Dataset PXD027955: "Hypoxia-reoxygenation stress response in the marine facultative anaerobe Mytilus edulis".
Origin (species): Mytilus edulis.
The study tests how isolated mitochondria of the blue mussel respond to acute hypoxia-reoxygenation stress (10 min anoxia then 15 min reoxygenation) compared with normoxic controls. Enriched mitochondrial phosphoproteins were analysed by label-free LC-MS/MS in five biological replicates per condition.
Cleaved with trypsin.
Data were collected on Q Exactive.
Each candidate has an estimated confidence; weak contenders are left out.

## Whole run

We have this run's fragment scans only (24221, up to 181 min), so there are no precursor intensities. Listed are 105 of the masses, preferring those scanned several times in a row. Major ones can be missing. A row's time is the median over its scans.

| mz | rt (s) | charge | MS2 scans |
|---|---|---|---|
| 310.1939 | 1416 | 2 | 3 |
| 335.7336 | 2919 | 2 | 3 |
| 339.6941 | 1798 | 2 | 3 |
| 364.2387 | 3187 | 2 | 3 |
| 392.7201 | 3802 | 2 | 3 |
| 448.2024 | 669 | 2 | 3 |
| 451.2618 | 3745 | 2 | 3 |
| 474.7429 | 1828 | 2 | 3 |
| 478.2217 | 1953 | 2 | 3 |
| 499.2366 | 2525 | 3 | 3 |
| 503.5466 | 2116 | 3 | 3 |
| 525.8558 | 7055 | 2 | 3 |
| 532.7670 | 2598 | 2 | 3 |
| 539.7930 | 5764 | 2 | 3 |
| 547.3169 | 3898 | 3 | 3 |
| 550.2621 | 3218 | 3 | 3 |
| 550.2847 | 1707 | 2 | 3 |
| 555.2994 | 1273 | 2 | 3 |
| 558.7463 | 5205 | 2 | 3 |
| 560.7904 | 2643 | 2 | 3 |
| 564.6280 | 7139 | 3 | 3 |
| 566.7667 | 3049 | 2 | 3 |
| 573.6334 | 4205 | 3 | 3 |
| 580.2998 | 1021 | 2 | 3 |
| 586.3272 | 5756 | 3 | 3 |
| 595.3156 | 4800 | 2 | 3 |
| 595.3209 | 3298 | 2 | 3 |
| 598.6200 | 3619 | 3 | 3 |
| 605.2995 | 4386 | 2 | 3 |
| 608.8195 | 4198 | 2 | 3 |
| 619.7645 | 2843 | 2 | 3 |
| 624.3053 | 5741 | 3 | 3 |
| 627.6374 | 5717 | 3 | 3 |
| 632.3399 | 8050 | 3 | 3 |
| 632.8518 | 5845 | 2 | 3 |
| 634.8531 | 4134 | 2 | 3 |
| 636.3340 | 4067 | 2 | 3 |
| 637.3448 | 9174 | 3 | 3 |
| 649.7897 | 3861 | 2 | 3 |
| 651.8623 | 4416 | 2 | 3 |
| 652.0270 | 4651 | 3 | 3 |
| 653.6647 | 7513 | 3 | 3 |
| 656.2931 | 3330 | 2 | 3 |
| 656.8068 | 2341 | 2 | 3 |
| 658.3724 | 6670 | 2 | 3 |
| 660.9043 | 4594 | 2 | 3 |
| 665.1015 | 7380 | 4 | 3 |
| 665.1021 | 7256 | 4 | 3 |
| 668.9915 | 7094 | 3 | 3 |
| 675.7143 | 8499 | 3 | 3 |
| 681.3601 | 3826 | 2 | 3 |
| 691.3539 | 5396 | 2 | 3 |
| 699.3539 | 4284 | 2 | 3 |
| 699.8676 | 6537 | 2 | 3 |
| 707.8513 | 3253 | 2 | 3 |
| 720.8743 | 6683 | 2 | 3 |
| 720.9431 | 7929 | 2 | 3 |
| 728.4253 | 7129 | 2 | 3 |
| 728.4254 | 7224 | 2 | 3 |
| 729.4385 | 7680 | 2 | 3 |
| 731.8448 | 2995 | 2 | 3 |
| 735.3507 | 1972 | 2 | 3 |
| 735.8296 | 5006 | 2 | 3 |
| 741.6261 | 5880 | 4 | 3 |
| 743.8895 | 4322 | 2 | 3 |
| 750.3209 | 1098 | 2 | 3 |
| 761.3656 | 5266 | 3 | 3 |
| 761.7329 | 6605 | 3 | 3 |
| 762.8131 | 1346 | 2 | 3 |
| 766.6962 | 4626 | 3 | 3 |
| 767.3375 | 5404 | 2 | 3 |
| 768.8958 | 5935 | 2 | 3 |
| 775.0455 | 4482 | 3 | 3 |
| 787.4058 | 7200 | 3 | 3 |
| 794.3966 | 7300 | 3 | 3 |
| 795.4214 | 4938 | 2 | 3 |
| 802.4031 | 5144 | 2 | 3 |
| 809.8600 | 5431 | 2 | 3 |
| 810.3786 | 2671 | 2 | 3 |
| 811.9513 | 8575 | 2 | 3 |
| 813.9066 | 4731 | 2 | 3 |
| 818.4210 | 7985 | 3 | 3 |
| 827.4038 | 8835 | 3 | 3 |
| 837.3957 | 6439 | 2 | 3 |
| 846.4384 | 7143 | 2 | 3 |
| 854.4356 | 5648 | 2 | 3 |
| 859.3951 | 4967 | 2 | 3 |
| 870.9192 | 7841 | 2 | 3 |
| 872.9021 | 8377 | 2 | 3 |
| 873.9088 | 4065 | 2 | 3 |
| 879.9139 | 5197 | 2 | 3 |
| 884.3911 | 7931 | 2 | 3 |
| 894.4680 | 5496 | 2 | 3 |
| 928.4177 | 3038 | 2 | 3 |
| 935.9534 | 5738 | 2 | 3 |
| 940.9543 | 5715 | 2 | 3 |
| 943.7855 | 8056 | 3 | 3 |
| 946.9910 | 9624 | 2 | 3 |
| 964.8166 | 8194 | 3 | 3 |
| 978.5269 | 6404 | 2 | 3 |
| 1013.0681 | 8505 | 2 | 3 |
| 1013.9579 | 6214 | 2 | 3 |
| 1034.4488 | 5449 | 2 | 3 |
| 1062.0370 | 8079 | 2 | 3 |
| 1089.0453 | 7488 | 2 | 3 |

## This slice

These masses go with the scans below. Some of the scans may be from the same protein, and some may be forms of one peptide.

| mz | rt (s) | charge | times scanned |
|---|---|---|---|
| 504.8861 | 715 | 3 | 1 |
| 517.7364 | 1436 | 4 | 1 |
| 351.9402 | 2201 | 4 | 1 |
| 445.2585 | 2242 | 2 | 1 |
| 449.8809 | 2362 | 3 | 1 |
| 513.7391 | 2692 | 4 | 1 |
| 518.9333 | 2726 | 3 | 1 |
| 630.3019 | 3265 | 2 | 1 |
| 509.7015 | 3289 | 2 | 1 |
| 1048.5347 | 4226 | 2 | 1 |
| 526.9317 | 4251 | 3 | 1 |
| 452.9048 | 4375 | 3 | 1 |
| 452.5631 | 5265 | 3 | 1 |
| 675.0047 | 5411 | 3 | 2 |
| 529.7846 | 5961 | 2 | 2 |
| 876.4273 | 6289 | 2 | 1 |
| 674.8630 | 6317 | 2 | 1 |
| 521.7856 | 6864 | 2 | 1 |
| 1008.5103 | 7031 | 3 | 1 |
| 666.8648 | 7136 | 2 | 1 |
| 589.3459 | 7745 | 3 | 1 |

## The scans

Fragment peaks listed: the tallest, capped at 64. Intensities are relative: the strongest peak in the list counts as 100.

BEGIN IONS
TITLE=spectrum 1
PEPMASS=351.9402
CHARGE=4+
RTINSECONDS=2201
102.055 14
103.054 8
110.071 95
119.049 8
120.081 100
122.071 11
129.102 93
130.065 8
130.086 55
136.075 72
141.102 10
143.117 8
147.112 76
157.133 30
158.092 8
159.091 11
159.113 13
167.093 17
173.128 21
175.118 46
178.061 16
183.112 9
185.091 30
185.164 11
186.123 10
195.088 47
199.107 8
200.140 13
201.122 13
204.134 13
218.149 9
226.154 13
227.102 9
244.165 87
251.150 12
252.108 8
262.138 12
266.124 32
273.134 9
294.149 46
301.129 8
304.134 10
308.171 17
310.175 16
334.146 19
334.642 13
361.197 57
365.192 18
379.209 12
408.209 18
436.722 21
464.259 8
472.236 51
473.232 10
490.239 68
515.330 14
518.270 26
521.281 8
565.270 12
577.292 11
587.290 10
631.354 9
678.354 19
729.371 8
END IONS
Match: AGHIVNHVDFAPK
Probability: 99%
Protein: SLC17A5 (MEDL_4933, A0A8S3Q2N4)
Ions assigned: 147.11 [y1+]; 244.17 [y2+]; 577.29 [y5+]; 266.12 [b3+]; 379.21 [b4+]; 729.37 [b7+]; 365.19 [b7++]; 472.24 [b9++]; 129.10 [y1-H2O+]; 130.09 [y1-NH3+]; 226.15 [y2-H2O+]; 361.20 [b4-H2O+]; 308.17 [internal-GHI]; 464.26 [internal-HIVN]; 110.07 [imm. H]; 120.08 [imm. F]

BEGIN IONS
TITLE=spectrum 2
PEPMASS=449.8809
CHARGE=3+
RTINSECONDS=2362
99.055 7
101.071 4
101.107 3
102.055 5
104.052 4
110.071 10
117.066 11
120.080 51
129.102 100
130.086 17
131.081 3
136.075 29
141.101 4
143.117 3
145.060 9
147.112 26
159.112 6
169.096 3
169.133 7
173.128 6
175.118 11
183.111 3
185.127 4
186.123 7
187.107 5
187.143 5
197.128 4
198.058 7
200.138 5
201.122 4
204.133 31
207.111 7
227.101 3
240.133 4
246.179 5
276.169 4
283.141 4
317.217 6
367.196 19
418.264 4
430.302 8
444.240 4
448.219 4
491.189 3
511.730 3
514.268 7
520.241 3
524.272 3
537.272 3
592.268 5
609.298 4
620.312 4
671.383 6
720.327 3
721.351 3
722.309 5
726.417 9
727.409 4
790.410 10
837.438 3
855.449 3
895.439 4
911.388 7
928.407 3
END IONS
Match: GSFKGDQNFYGK
Probability: 99%
Protein: methylmalonate-semialdehyde dehydrogenase (CoA acylating) (MEDL_13616, A0A8S3QX71)
Ions assigned: 147.11 [y1+]; 204.13 [y2+]; 367.20 [y3+]; 514.27 [y4+]; 928.41 [y8+]; 145.06 [b2+]; 592.27 [b6+]; 720.33 [b7+]; 129.10 [y1-H2O+]; 130.09 [y1-NH3+]; 186.12 [y2-H2O+]; 187.11 [y2-NH3+]; 911.39 [y8-NH3+]; 520.24 [y9-NH3++]; 117.07 [a2+]; 276.17 [internal-FK]; 448.22 [internal-FKGD]; 101.07 [imm. Q]; 101.11 [imm. K]; 120.08 [imm. F]; 136.08 [imm. Y]

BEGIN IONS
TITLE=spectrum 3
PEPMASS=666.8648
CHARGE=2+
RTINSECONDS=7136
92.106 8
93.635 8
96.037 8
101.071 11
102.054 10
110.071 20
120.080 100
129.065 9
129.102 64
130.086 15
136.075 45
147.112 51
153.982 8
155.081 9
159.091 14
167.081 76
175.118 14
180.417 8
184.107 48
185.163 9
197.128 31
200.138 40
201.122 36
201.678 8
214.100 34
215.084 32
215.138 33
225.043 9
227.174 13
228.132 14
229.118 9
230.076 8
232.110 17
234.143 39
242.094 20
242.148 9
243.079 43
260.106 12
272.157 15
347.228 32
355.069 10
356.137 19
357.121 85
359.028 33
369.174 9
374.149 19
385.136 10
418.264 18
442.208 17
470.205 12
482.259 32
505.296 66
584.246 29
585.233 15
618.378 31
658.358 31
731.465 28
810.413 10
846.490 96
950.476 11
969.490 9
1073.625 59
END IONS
Match: QMNIDLLSALSK
Probability: 99%
Protein: GIF (MEDL_28528, A0A8S3S0R7)
Ions assigned: 147.11 [y1+]; 234.14 [y2+]; 347.23 [y3+]; 418.26 [y4+]; 505.30 [y5+]; 618.38 [y6+]; 731.47 [y7+]; 846.49 [y8+]; 1073.63 [y10+]; 260.11 [b2+]; 374.15 [b3+]; 129.10 [y1-H2O+]; 130.09 [y1-NH3+]; 242.09 [b2-H2O+]; 243.08 [b2-NH3+]; 356.14 [b3-H2O+]; 357.12 [b3-NH3+]; 470.21 [b4-NH3+]; 584.25 [b5-H2O+]; 585.23 [b5-NH3+]; 810.41 [b7-H2O+]; 101.07 [a1+]; 232.11 [a2+]; 200.14 [internal-NI-CO]; 201.12 [internal-LS]; 227.17 [internal-LL]; 228.13 [internal-NI]; 229.12 [internal-ID]

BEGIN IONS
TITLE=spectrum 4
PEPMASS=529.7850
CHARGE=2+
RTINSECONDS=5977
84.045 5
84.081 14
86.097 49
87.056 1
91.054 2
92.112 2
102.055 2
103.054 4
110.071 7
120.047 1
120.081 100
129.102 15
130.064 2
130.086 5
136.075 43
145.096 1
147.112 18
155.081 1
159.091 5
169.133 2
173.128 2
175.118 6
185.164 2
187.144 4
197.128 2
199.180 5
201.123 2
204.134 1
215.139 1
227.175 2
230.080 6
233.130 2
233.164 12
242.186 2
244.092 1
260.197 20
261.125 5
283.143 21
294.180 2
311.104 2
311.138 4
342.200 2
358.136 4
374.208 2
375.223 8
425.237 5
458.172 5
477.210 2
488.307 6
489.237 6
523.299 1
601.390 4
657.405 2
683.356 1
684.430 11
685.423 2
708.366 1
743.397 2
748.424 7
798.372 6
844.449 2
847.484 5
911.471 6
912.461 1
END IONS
Match: FYM[+15.9949]ILDLK
Probability: 99%
Protein: CLIC2 (MEDL_40750, A0A8S3T1F6)
Ions assigned: 147.11 [y1+]; 260.20 [y2+]; 375.22 [y3+]; 488.31 [y4+]; 601.39 [y5+]; 748.42 [y6+]; 311.14 [b2+]; 458.17 [b3+]; 912.46 [b7+]; 129.10 [y1-H2O+]; 130.09 [y1-NH3+]; 242.19 [y2-H2O+]; 684.43 [y6-CH4SO+]; 283.14 [a2+]; 199.18 [internal-IL-CO]; 227.18 [internal-IL]; 233.13 [internal-M[+15.9949]I-CO]; 261.13 [internal-M[+15.9949]I]; 311.10 [internal-YM[+15.9949]]; 342.20 [internal-ILD]; 374.21 [internal-M[+15.9949]IL]; 489.24 [internal-M[+15.9949]ILD]; 84.08 [imm. K-NH3]; 86.10 [imm. L/I]; 120.08 [imm. F]; 136.08 [imm. Y]

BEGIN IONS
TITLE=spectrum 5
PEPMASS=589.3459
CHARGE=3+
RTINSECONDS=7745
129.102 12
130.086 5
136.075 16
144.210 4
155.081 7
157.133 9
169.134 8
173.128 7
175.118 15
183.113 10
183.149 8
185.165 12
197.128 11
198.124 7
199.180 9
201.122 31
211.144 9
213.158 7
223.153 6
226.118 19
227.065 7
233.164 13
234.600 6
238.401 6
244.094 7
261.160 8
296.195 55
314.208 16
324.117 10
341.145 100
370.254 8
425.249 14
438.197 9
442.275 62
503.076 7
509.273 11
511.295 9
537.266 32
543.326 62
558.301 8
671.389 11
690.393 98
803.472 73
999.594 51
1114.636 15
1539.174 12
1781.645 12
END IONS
Match: ISIIPQDPVLFTGPLR
Probability: 99%
Protein: ABCC4 (MEDL_50747, A0A8S3TXI7)
Ions assigned: 175.12 [y1+]; 442.28 [y4+]; 543.33 [y5+]; 690.39 [y6+]; 803.47 [y7+]; 999.59 [y9+]; 1114.64 [y10+]; 201.12 [b2+]; 314.21 [b3+]; 425.25 [y4-NH3+]; 183.11 [b2-H2O+]; 296.20 [b3-H2O+]; 173.13 [a2+]; 155.08 [internal-GP]; 169.13 [internal-PV-CO]; 183.15 [internal-IP-CO]; 185.17 [internal-VL-CO]; 197.13 [internal-PV]; 198.12 [internal-PQ-CO]; 211.14 [internal-IP]; 213.16 [internal-VL]; 226.12 [internal-PQ]; 233.16 [internal-LF-CO]; 244.09 [internal-QD]; 261.16 [internal-LF]; 341.15 [internal-PQD]; 438.20 [internal-PQDP]; 537.27 [internal-PQDPV]

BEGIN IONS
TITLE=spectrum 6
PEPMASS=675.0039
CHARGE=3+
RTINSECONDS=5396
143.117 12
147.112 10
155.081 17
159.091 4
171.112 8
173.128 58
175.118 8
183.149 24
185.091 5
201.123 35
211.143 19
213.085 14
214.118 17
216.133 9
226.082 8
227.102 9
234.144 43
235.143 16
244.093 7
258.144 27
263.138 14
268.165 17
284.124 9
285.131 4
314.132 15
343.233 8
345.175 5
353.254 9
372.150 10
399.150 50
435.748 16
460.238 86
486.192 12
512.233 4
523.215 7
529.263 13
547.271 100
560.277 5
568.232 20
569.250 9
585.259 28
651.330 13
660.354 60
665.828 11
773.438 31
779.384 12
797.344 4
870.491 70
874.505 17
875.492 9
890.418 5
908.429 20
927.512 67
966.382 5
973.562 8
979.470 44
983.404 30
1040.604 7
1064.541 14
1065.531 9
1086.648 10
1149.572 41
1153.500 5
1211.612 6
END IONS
Match: VNAGNEPDADIGPLISPESK
Probability: 99%
Protein: methylmalonate-semialdehyde dehydrogenase (CoA acylating) (MEDL_13616, A0A8S3QX71)
Ions assigned: 147.11 [y1+]; 234.14 [y2+]; 460.24 [y4+]; 547.27 [y5+]; 660.35 [y6+]; 773.44 [y7+]; 870.49 [y8+]; 435.75 [y8++]; 927.51 [y9+]; 1040.60 [y10+]; 214.12 [b2+]; 585.26 [b6+]; 797.34 [b8+]; 983.40 [b10+]; 1153.50 [b12+]; 216.13 [y2-H2O+]; 345.18 [y3-H2O+]; 529.26 [y5-H2O+]; 568.23 [b6-NH3+]; 966.38 [b10-NH3+]; 143.12 [internal-IG-CO]; 155.08 [internal-GP]; 171.11 [internal-IG]; 173.13 [internal-IS-CO]; 183.15 [internal-PL-CO]; 185.09 [internal-SP]; 201.12 [internal-IS]; 211.14 [internal-PL]; 213.09 [internal-PD]; 226.08 [internal-NE-H2O]; 227.10 [internal-EP]; 244.09 [internal-NE]; 268.17 [internal-IGP]; 284.12 [internal-PDA]; 314.13 [internal-SPE]; 372.15 [internal-AGNE]; 399.15 [internal-PDAD]; 512.23 [internal-PDADI]

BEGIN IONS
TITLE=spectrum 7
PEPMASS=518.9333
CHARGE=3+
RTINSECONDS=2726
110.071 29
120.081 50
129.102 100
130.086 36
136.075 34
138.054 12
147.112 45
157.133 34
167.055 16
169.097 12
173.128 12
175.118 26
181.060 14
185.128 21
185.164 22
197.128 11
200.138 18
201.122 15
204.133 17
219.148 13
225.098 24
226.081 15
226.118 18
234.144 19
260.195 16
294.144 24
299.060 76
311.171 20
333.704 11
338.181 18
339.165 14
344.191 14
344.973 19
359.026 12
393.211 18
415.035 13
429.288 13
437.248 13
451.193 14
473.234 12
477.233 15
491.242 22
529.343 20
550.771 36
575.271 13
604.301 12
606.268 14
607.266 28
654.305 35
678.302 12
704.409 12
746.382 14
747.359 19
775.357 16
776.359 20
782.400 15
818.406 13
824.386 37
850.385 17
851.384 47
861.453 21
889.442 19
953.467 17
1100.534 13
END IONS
Match: QNIVFGNKYEQSK
Probability: 99%
Protein: ABCC4 (MEDL_50747, A0A8S3TXI7)
Ions assigned: 147.11 [y1+]; 234.14 [y2+]; 491.24 [y4+]; 654.31 [y5+]; 782.40 [y6+]; 953.47 [y8+]; 477.23 [y8++]; 1100.53 [y9+]; 550.77 [y9++]; 129.10 [y1-H2O+]; 130.09 [y1-NH3+]; 344.19 [y3-H2O+]; 473.23 [y4-H2O+]; 225.10 [b2-H2O+]; 226.08 [b2-NH3+]; 338.18 [b3-H2O+]; 339.17 [b3-NH3+]; 437.25 [b4-H2O+]; 120.08 [imm. F]; 136.08 [imm. Y]

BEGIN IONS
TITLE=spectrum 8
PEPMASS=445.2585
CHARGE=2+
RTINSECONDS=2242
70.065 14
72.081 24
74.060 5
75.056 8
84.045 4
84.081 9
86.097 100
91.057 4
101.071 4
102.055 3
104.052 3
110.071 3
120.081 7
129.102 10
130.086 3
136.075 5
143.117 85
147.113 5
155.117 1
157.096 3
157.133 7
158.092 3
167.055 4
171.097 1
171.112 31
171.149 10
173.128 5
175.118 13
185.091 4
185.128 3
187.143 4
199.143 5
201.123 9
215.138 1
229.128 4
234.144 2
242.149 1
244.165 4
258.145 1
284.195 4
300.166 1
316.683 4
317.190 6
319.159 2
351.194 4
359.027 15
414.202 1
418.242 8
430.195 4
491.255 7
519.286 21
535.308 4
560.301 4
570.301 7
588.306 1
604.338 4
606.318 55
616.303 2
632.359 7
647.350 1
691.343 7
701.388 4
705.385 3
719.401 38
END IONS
Match: GILSTTAAR
Probability: 95%
Protein: SLC17A5 (MEDL_4933, A0A8S3Q2N4)
Ions assigned: 175.12 [y1+]; 317.19 [y3+]; 418.24 [y4+]; 519.29 [y5+]; 606.32 [y6+]; 719.40 [y7+]; 171.11 [b2+]; 284.20 [b3+]; 158.09 [y1-NH3+]; 229.13 [y2-NH3+]; 300.17 [y3-NH3+]; 588.31 [y6-H2O+]; 701.39 [y7-H2O+]; 143.12 [a2+]; 173.13 [internal-LS-CO]; 201.12 [internal-LS]; 74.06 [imm. T]; 86.10 [imm. L/I]

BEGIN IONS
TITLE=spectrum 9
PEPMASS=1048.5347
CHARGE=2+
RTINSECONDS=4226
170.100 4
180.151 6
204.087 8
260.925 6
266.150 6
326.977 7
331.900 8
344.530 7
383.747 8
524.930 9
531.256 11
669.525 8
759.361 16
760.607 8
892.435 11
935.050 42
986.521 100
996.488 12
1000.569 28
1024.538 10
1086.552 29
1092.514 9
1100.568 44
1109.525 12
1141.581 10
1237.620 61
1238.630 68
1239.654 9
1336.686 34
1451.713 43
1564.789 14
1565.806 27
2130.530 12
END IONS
Match: TDKWIDVHNPATNEVVTR via the M+1 peak
Probability: 90%
Protein: a variant or close relative of methylmalonate-semialdehyde dehydrogenase (CoA acylating) (MEDL_13616, A0A8S3QX71)
Ions assigned: 986.52 [y9+]; 1100.57 [y10+]; 1237.62 [y11+]; 1336.69 [y12+]; 1451.71 [y13+]; 1564.79 [y14+]; 531.26 [b4+]; 759.36 [b6+]; 1109.53 [b9+]; 1092.51 [b9-NH3+]; 1238.63 [y11+ M+1]

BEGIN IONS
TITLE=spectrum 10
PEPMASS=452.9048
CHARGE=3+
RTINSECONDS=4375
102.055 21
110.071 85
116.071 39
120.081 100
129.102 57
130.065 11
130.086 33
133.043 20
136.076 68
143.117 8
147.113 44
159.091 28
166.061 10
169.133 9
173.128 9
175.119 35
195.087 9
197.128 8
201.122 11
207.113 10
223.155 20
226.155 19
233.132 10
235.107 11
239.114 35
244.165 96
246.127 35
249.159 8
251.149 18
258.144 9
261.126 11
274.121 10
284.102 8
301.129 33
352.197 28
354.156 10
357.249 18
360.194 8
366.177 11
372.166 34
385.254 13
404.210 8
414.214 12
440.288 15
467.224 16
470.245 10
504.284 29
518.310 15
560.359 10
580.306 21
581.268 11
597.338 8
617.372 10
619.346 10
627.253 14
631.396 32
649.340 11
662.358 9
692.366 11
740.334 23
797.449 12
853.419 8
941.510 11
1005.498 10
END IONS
Match: LTHLDC[+57.0215]LM[+15.9949]LPK
Probability: 99%
Protein: CLIC2 (MEDL_40750, A0A8S3T1F6)
Ions assigned: 147.11 [y1+]; 244.17 [y2+]; 357.25 [y3+]; 504.28 [y4+]; 617.37 [y5+]; 1005.50 [y8+]; 352.20 [b3+]; 580.31 [b5+]; 740.33 [b6+]; 853.42 [b7+]; 129.10 [y1-H2O+]; 130.09 [y1-NH3+]; 226.16 [y2-H2O+]; 440.29 [y4-CH4SO+]; 941.51 [y8-CH4SO+]; 197.13 [b2-H2O+]; 366.18 [internal-HLD]; 467.22 [internal-THLD]; 110.07 [imm. H]; 133.04 [imm. C(cam)]

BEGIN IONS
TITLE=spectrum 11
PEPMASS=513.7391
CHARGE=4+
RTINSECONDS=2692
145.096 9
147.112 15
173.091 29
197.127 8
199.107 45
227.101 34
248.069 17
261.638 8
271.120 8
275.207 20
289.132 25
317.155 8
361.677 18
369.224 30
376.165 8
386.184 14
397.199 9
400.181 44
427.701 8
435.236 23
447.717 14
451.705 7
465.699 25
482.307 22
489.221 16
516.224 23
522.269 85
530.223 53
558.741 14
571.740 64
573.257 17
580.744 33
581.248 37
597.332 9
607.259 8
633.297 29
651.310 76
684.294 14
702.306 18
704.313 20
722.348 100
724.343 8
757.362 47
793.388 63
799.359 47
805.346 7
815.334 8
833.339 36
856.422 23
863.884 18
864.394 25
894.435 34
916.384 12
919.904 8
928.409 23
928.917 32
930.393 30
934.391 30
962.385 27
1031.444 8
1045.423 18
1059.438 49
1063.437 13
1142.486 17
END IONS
Match: VPEATRDEMETAAESC[+57.0215]KK
Probability: 99%
Protein: methylmalonate-semialdehyde dehydrogenase (CoA acylating) (MEDL_13616, A0A8S3QX71)
Ions assigned: 147.11 [y1+]; 275.21 [y2+]; 435.24 [y3+]; 522.27 [y4+]; 261.64 [y4++]; 651.31 [y5+]; 722.35 [y6+]; 361.68 [y6++]; 793.39 [y7+]; 397.20 [y7++]; 894.44 [y8+]; 447.72 [y8++]; 863.88 [y15++]; 928.41 [y16++]; 197.13 [b2+]; 633.30 [y5-H2O+]; 317.16 [y5-H2O++]; 919.90 [y16-NH3++]; 376.17 [internal-SC[+57.0215]K]; 928.92 [y16++ M+1]

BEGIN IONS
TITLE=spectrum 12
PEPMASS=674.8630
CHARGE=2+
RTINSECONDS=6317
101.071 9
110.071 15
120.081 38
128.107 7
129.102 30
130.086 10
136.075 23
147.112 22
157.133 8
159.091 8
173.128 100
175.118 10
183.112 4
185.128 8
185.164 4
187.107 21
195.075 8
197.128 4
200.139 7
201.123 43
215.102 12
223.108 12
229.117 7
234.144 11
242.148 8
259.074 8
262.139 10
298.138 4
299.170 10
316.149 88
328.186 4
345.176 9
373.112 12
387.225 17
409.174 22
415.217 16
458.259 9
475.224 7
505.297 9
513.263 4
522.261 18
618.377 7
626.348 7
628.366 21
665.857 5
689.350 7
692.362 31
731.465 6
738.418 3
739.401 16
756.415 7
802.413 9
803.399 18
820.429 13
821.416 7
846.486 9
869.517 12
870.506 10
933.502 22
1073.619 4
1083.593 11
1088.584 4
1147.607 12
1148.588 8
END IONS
Against scan 3, this peptide measures about 16.00 Da heavier. The peaks in common include scan 3's y1+, y2+, y5+, y6+, y7+, y8+ and y10+.
Match: QM[+15.9949]NIDLLSALSK
Probability: 90%
Protein: GIF (MEDL_28528, A0A8S3S0R7)
Ions assigned: 147.11 [y1+]; 234.14 [y2+]; 505.30 [y5+]; 618.38 [y6+]; 731.47 [y7+]; 846.49 [y8+]; 1073.62 [y10+]; 129.10 [y1-H2O+]; 130.09 [y1-NH3+]; 259.07 [b2-NH3+]; 373.11 [b3-NH3+]; 101.07 [a1+]; 665.86 [parent-H2O++]

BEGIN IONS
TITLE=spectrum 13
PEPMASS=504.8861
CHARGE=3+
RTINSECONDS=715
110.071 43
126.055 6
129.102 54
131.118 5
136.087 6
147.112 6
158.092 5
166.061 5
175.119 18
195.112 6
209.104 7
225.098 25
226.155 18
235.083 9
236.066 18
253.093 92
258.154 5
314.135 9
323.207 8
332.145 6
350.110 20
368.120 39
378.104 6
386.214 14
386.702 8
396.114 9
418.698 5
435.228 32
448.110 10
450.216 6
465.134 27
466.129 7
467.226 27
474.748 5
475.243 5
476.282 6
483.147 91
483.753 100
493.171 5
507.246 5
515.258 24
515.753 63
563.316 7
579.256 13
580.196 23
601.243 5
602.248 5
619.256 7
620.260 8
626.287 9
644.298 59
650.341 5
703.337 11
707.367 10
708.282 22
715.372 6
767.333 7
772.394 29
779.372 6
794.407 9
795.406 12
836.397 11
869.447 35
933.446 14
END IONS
Match: DHDDPPKEEQM[+15.9949]R
Probability: 99%
Protein: SLC17A5 (MEDL_4933, A0A8S3Q2N4)
Ions assigned: 175.12 [y1+]; 450.22 [y3+]; 579.26 [y4+]; 836.40 [y6+]; 418.70 [y6++]; 933.45 [y7+]; 467.23 [y7++]; 515.75 [y8++]; 253.09 [b2+]; 368.12 [b3+]; 483.15 [b4+]; 580.20 [b5+]; 158.09 [y1-NH3+]; 258.15 [y2-CH4SO+]; 386.21 [y3-CH4SO+]; 515.26 [y4-CH4SO+]; 644.30 [y5-CH4SO+]; 772.39 [y6-CH4SO+]; 386.70 [y6-CH4SO++]; 869.45 [y7-CH4SO+]; 435.23 [y7-CH4SO++]; 483.75 [y8-CH4SO++]; 235.08 [b2-H2O+]; 350.11 [b3-H2O+]; 465.13 [b4-H2O+]; 225.10 [a2+]; 195.11 [internal-PP]; 226.16 [internal-PK]; 323.21 [internal-PPK]; 110.07 [imm. H]

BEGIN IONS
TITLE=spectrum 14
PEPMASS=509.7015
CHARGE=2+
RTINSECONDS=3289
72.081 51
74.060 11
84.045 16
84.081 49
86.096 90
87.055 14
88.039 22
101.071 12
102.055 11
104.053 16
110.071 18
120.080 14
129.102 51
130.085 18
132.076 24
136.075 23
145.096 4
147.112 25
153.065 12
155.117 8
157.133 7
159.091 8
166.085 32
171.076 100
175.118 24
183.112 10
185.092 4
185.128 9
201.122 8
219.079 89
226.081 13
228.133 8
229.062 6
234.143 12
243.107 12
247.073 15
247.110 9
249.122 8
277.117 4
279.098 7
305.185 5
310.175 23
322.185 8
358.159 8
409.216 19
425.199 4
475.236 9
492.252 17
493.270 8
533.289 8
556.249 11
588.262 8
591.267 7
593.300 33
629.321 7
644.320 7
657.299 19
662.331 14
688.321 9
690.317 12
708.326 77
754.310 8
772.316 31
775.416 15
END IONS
Match: DMDTM[+15.9949]SFR
Probability: 99%
Protein: methylmalonate-semialdehyde dehydrogenase (CoA acylating) (MEDL_13616, A0A8S3QX71)
Ions assigned: 175.12 [y1+]; 322.19 [y2+]; 409.22 [y3+]; 556.25 [y4+]; 657.30 [y5+]; 772.32 [y6+]; 247.07 [b2+]; 492.25 [y4-CH4SO+]; 593.30 [y5-CH4SO+]; 708.33 [y6-CH4SO+]; 754.31 [y6-H2O+]; 229.06 [b2-H2O+]; 88.04 [a1+]; 219.08 [a2+]; 74.06 [imm. T]; 104.05 [imm. M]; 120.08 [imm. F]

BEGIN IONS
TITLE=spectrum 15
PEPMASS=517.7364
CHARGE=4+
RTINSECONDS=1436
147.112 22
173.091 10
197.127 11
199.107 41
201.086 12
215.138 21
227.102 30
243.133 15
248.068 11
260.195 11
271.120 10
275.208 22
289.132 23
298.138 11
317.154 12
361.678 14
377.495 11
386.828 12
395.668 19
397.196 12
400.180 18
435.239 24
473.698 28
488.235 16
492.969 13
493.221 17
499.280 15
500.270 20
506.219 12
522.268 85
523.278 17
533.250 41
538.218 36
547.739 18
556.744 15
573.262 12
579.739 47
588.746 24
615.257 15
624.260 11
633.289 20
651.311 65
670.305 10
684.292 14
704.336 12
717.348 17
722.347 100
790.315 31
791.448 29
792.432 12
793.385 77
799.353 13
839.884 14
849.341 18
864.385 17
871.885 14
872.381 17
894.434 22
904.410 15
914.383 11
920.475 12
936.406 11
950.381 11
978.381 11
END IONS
Relative to scan 11, the neutral mass is about 15.99 Da heavier. The peaks in common include scan 11's y3+, y4+, y5+, y6+, y6++, y7+, y7++ and y8+. Shifted by that mass, divided by the ion's charge: that scan's y15++ to 871.89, y16++ to 936.41.
Match: VPEATRDEM[+15.9949]ETAAESC[+57.0215]KK
Probability: 99%
Protein: methylmalonate-semialdehyde dehydrogenase (CoA acylating) (MEDL_13616, A0A8S3QX71)
Ions assigned: 147.11 [y1+]; 275.21 [y2+]; 435.24 [y3+]; 522.27 [y4+]; 651.31 [y5+]; 722.35 [y6+]; 361.68 [y6++]; 793.39 [y7+]; 397.20 [y7++]; 894.43 [y8+]; 871.89 [y15++]; 936.41 [y16++]; 492.97 [y17++++]; 197.13 [b2+]; 317.15 [y5-H2O++]; 704.34 [y6-H2O+]; 839.88 [y15-CH4SO++]; 904.41 [y16-CH4SO++]; 298.14 [internal-PEA]; 493.22 [y17++++ M+1]; 872.38 [y15++ M+1]

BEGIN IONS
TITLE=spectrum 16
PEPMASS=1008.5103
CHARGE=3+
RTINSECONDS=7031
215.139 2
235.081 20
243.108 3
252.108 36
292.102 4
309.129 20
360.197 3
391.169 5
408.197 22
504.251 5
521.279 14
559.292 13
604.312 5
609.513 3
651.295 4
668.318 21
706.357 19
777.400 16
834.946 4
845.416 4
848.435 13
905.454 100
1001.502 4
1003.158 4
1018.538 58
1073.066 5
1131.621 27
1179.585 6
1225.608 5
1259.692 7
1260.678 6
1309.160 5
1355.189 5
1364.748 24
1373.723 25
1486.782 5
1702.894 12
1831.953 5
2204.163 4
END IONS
Match: NHGVIM[+15.9949]PDANKENTLNQLIGAAFGAAGQR
Probability: 99%
Protein: methylmalonate-semialdehyde dehydrogenase (CoA acylating) (MEDL_13616, A0A8S3QX71)
Ions assigned: 360.20 [y3+]; 559.29 [y6+]; 706.36 [y7+]; 777.40 [y8+]; 848.44 [y9+]; 905.45 [y10+]; 1018.54 [y11+]; 1131.62 [y12+]; 1373.72 [y14+]; 252.11 [b2+]; 309.13 [b3+]; 408.20 [b4+]; 521.28 [b5+]; 668.32 [b6+]; 1001.50 [y11-NH3+]; 235.08 [b2-NH3+]; 292.10 [b3-NH3+]; 391.17 [b4-NH3+]; 504.25 [b5-NH3+]; 651.30 [b6-NH3+]; 215.14 [internal-TL]; 243.11 [internal-NQ]

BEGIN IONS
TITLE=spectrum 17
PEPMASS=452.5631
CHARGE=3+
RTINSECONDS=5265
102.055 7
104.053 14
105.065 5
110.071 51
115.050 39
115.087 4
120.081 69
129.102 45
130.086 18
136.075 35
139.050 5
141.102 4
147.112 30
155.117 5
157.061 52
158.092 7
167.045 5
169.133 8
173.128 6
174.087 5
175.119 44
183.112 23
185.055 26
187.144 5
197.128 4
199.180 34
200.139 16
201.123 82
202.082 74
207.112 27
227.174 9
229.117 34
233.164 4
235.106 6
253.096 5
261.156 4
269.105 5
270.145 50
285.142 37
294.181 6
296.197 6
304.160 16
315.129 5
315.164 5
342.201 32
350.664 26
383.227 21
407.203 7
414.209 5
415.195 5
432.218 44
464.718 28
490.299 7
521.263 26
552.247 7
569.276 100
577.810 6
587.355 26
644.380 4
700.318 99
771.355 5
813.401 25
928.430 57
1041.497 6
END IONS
Match: SNLLDIMHQER
Probability: 99%
Protein: VMP1 (MEDL_18461, A0A8S3RAM0)
Ions assigned: 175.12 [y1+]; 304.16 [y2+]; 432.22 [y3+]; 569.28 [y4+]; 285.14 [y4++]; 700.32 [y5+]; 350.66 [y5++]; 813.40 [y6+]; 407.20 [y6++]; 928.43 [y7+]; 464.72 [y7++]; 1041.50 [y8+]; 521.26 [y8++]; 577.81 [y9++]; 202.08 [b2+]; 315.16 [b3+]; 158.09 [y1-NH3+]; 414.21 [y3-H2O+]; 415.20 [y3-NH3+]; 552.25 [y4-NH3+]; 185.06 [b2-NH3+]; 174.09 [a2+]; 199.18 [internal-LL-CO]; 201.12 [internal-LD-CO]; 227.17 [internal-LL]; 229.12 [internal-LD]; 269.11 [internal-MH]; 342.20 [internal-LLD]; 102.06 [imm. E]; 104.05 [imm. M]; 110.07 [imm. H]

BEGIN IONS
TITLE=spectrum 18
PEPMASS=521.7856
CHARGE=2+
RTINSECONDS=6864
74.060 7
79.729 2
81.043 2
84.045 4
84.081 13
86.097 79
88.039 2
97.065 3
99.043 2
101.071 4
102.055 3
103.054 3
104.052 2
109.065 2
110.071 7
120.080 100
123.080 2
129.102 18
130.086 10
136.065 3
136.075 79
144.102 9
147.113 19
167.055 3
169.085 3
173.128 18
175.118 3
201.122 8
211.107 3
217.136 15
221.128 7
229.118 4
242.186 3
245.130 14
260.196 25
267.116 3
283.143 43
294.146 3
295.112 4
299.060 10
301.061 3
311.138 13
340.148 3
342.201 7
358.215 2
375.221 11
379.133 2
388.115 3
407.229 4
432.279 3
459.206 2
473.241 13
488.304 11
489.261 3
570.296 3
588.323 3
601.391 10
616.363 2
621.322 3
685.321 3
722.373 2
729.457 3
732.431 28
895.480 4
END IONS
Compared with scan 4, the neutral mass is about 16.00 Da lighter. Recurring here: that scan's b2+, y1+, y2+, y3+, y4+ and y5+. Moved by the same mass: that scan's y6+ to 732.43.
Match: FYMILDLK
Probability: 99%
Protein: CLIC2 (MEDL_40750, A0A8S3T1F6)
Ions assigned: 147.11 [y1+]; 260.20 [y2+]; 375.22 [y3+]; 488.30 [y4+]; 601.39 [y5+]; 732.43 [y6+]; 311.14 [b2+]; 129.10 [y1-H2O+]; 130.09 [y1-NH3+]; 242.19 [y2-H2O+]; 283.14 [a2+]; 201.12 [internal-LD-CO]; 217.14 [internal-MI-CO]; 229.12 [internal-LD]; 245.13 [internal-MI]; 267.12 [internal-YM-CO]; 295.11 [internal-YM]; 342.20 [internal-ILD]; 358.22 [internal-MIL]; 473.24 [internal-MILD]; 84.08 [imm. K-NH3]; 86.10 [imm. L/I]; 88.04 [imm. D]; 104.05 [imm. M]; 120.08 [imm. F]; 136.08 [imm. Y]

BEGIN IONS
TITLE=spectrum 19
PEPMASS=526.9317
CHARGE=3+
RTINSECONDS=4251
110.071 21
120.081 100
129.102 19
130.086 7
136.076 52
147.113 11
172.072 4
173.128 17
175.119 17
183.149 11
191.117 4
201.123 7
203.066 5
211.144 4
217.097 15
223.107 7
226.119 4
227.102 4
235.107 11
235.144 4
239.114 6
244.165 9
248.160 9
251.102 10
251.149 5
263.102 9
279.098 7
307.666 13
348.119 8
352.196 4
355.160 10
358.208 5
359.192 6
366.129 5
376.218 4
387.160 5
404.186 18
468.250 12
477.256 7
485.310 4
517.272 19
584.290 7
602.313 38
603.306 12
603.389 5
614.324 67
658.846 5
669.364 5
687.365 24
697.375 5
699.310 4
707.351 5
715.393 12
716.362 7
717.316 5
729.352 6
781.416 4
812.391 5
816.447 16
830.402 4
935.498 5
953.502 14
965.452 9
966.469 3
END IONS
Match: FDSYLHTLPEQTK
Probability: 99%
Protein: AIG1-type G domain-containing protein (MEDL_31904, A0A8S3SJG0)
Ions assigned: 147.11 [y1+]; 248.16 [y2+]; 376.22 [y3+]; 602.31 [y5+]; 715.39 [y6+]; 816.45 [y7+]; 953.50 [y8+]; 477.26 [y8++]; 658.85 [y11++]; 716.36 [y12++]; 263.10 [b2+]; 129.10 [y1-H2O+]; 130.09 [y1-NH3+]; 358.21 [y3-H2O+]; 359.19 [y3-NH3+]; 935.50 [y8-H2O+]; 468.25 [y8-H2O++]; 707.35 [y12-H2O++]; 235.11 [a2+]; 183.15 [internal-LP-CO]; 203.07 [internal-DS]; 211.14 [internal-LP]; 223.11 [internal-SY-CO]; 227.10 [internal-PE]; 239.11 [internal-HT]; 251.10 [internal-SY]; 251.15 [internal-LH]; 348.12 [internal-DSY-H2O]; 352.20 [internal-LHT]; 355.16 [internal-PEQ]; 366.13 [internal-DSY]; 110.07 [imm. H]; 120.08 [imm. F]; 136.08 [imm. Y]

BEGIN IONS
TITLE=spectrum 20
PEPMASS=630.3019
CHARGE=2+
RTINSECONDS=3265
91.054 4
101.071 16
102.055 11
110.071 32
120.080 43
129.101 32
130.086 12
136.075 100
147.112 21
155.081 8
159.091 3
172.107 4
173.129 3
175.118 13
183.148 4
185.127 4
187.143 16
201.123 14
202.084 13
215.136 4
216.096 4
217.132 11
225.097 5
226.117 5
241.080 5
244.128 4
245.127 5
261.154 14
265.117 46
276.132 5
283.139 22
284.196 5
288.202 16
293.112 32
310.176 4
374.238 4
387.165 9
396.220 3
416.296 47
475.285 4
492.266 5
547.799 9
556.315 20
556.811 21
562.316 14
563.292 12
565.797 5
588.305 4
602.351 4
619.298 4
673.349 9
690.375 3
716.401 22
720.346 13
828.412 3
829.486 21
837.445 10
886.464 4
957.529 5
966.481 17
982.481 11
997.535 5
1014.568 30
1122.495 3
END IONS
Match: unknown

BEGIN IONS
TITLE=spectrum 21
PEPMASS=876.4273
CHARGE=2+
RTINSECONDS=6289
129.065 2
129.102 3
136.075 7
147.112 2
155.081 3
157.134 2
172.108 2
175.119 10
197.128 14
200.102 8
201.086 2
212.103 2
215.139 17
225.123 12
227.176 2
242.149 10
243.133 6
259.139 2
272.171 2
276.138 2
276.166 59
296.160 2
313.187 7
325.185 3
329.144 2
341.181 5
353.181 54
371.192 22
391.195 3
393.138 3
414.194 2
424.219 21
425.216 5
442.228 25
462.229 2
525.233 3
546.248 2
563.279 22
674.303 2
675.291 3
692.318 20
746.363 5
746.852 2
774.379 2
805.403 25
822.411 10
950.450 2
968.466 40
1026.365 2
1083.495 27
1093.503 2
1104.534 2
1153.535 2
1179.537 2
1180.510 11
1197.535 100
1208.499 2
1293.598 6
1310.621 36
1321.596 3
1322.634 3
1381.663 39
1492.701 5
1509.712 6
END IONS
Match: ELQAINDYLETADTR
Probability: 99%
Protein: CLIC2 (MEDL_40750, A0A8S3T1F6)
Ions assigned: 175.12 [y1+]; 276.17 [y2+]; 391.20 [y3+]; 462.23 [y4+]; 563.28 [y5+]; 692.32 [y6+]; 805.40 [y7+]; 968.47 [y8+]; 1083.50 [y9+]; 1197.54 [y10+]; 1310.62 [y11+]; 1381.66 [y12+]; 1509.71 [y13+]; 243.13 [b2+]; 371.19 [b3+]; 442.23 [b4+]; 259.14 [y2-NH3+]; 546.25 [y5-NH3+]; 674.30 [y6-H2O+]; 675.29 [y6-NH3+]; 950.45 [y8-H2O+]; 1180.51 [y10-NH3+]; 1293.60 [y11-NH3+]; 1492.70 [y13-NH3+]; 746.36 [y13-H2O++]; 746.85 [y13-NH3++]; 225.12 [b2-H2O+]; 353.18 [b3-H2O+]; 424.22 [b4-H2O+]; 215.14 [a2+]; 172.11 [internal-QA-CO]; 200.10 [internal-QA]; 242.15 [internal-LQ]; 313.19 [internal-LQA]; 393.14 [internal-NDY]; 414.19 [internal-AIND]; 136.08 [imm. Y]

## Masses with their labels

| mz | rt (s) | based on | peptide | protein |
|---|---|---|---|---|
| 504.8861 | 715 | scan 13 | DHDDPPKEEQM[+15.9949]R | SLC17A5 (A0A8S3Q2N4) |
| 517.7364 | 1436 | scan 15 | VPEATRDEM[+15.9949]ETAAESC[+57.0215]KK | methylmalonate-semialdehyde dehydrogenase (CoA acylating) (A0A8S3QX71) |
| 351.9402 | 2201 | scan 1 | AGHIVNHVDFAPK | SLC17A5 (A0A8S3Q2N4) |
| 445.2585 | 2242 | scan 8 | GILSTTAAR | SLC17A5 (A0A8S3Q2N4) |
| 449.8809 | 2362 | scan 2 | GSFKGDQNFYGK | methylmalonate-semialdehyde dehydrogenase (CoA acylating) (A0A8S3QX71) |
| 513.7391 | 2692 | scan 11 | VPEATRDEMETAAESC[+57.0215]KK | methylmalonate-semialdehyde dehydrogenase (CoA acylating) (A0A8S3QX71) |
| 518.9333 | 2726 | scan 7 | QNIVFGNKYEQSK | ABCC4 (A0A8S3TXI7) |
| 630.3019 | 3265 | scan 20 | unlabelled | - |
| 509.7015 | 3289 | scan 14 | DMDTM[+15.9949]SFR | methylmalonate-semialdehyde dehydrogenase (CoA acylating) (A0A8S3QX71) |
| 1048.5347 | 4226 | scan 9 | TDKWIDVHNPATNEVVTR via the M+1 peak | a variant or close relative of methylmalonate-semialdehyde dehydrogenase (CoA acylating) (A0A8S3QX71) |
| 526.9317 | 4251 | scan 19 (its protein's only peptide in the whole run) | FDSYLHTLPEQTK | AIG1-type G domain-containing protein (A0A8S3SJG0) (rests on one peptide) |
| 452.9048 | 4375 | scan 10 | LTHLDC[+57.0215]LM[+15.9949]LPK | CLIC2 (A0A8S3T1F6) |
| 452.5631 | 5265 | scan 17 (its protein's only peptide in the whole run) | SNLLDIMHQER | VMP1 (A0A8S3RAM0) (rests on one peptide) |
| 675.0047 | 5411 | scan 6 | VNAGNEPDADIGPLISPESK | methylmalonate-semialdehyde dehydrogenase (CoA acylating) (A0A8S3QX71) |
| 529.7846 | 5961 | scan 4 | FYM[+15.9949]ILDLK | CLIC2 (A0A8S3T1F6) |
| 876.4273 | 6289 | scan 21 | ELQAINDYLETADTR | CLIC2 (A0A8S3T1F6) |
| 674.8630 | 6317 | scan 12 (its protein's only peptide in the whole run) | QM[+15.9949]NIDLLSALSK | GIF (A0A8S3S0R7) (rests on one peptide) |
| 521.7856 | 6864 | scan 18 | FYMILDLK | CLIC2 (A0A8S3T1F6) |
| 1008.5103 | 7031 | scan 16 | NHGVIM[+15.9949]PDANKENTLNQLIGAAFGAAGQR | methylmalonate-semialdehyde dehydrogenase (CoA acylating) (A0A8S3QX71) |
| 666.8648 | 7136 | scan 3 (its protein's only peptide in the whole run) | QMNIDLLSALSK | GIF (A0A8S3S0R7) (rests on one peptide) |
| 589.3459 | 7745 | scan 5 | ISIIPQDPVLFTGPLR | ABCC4 (A0A8S3TXI7) |

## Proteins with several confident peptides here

- Scans 1, 8 and 13: 3 peptides of SLC17A5 (MEDL_4933, A0A8S3Q2N4). These scans cover residues 41-49, 94-106 and 174-185 of its 196 residues.
- Scans 2, 6, 9, 11, 14, 15 and 16: 6 peptides of methylmalonate-semialdehyde dehydrogenase (CoA acylating) (MEDL_13616, A0A8S3QX71) or of its close relatives.
- Scans 4, 10, 18 and 21: 3 peptides of CLIC2 (MEDL_40750, A0A8S3T1F6). These scans cover residues 35-42, 133-147 and 154-164 of its 249 residues.
- Scans 5 and 7: 2 peptides of ABCC4 (MEDL_50747, A0A8S3TXI7). These scans cover residues 271-283 and 868-883 of its 1204 residues.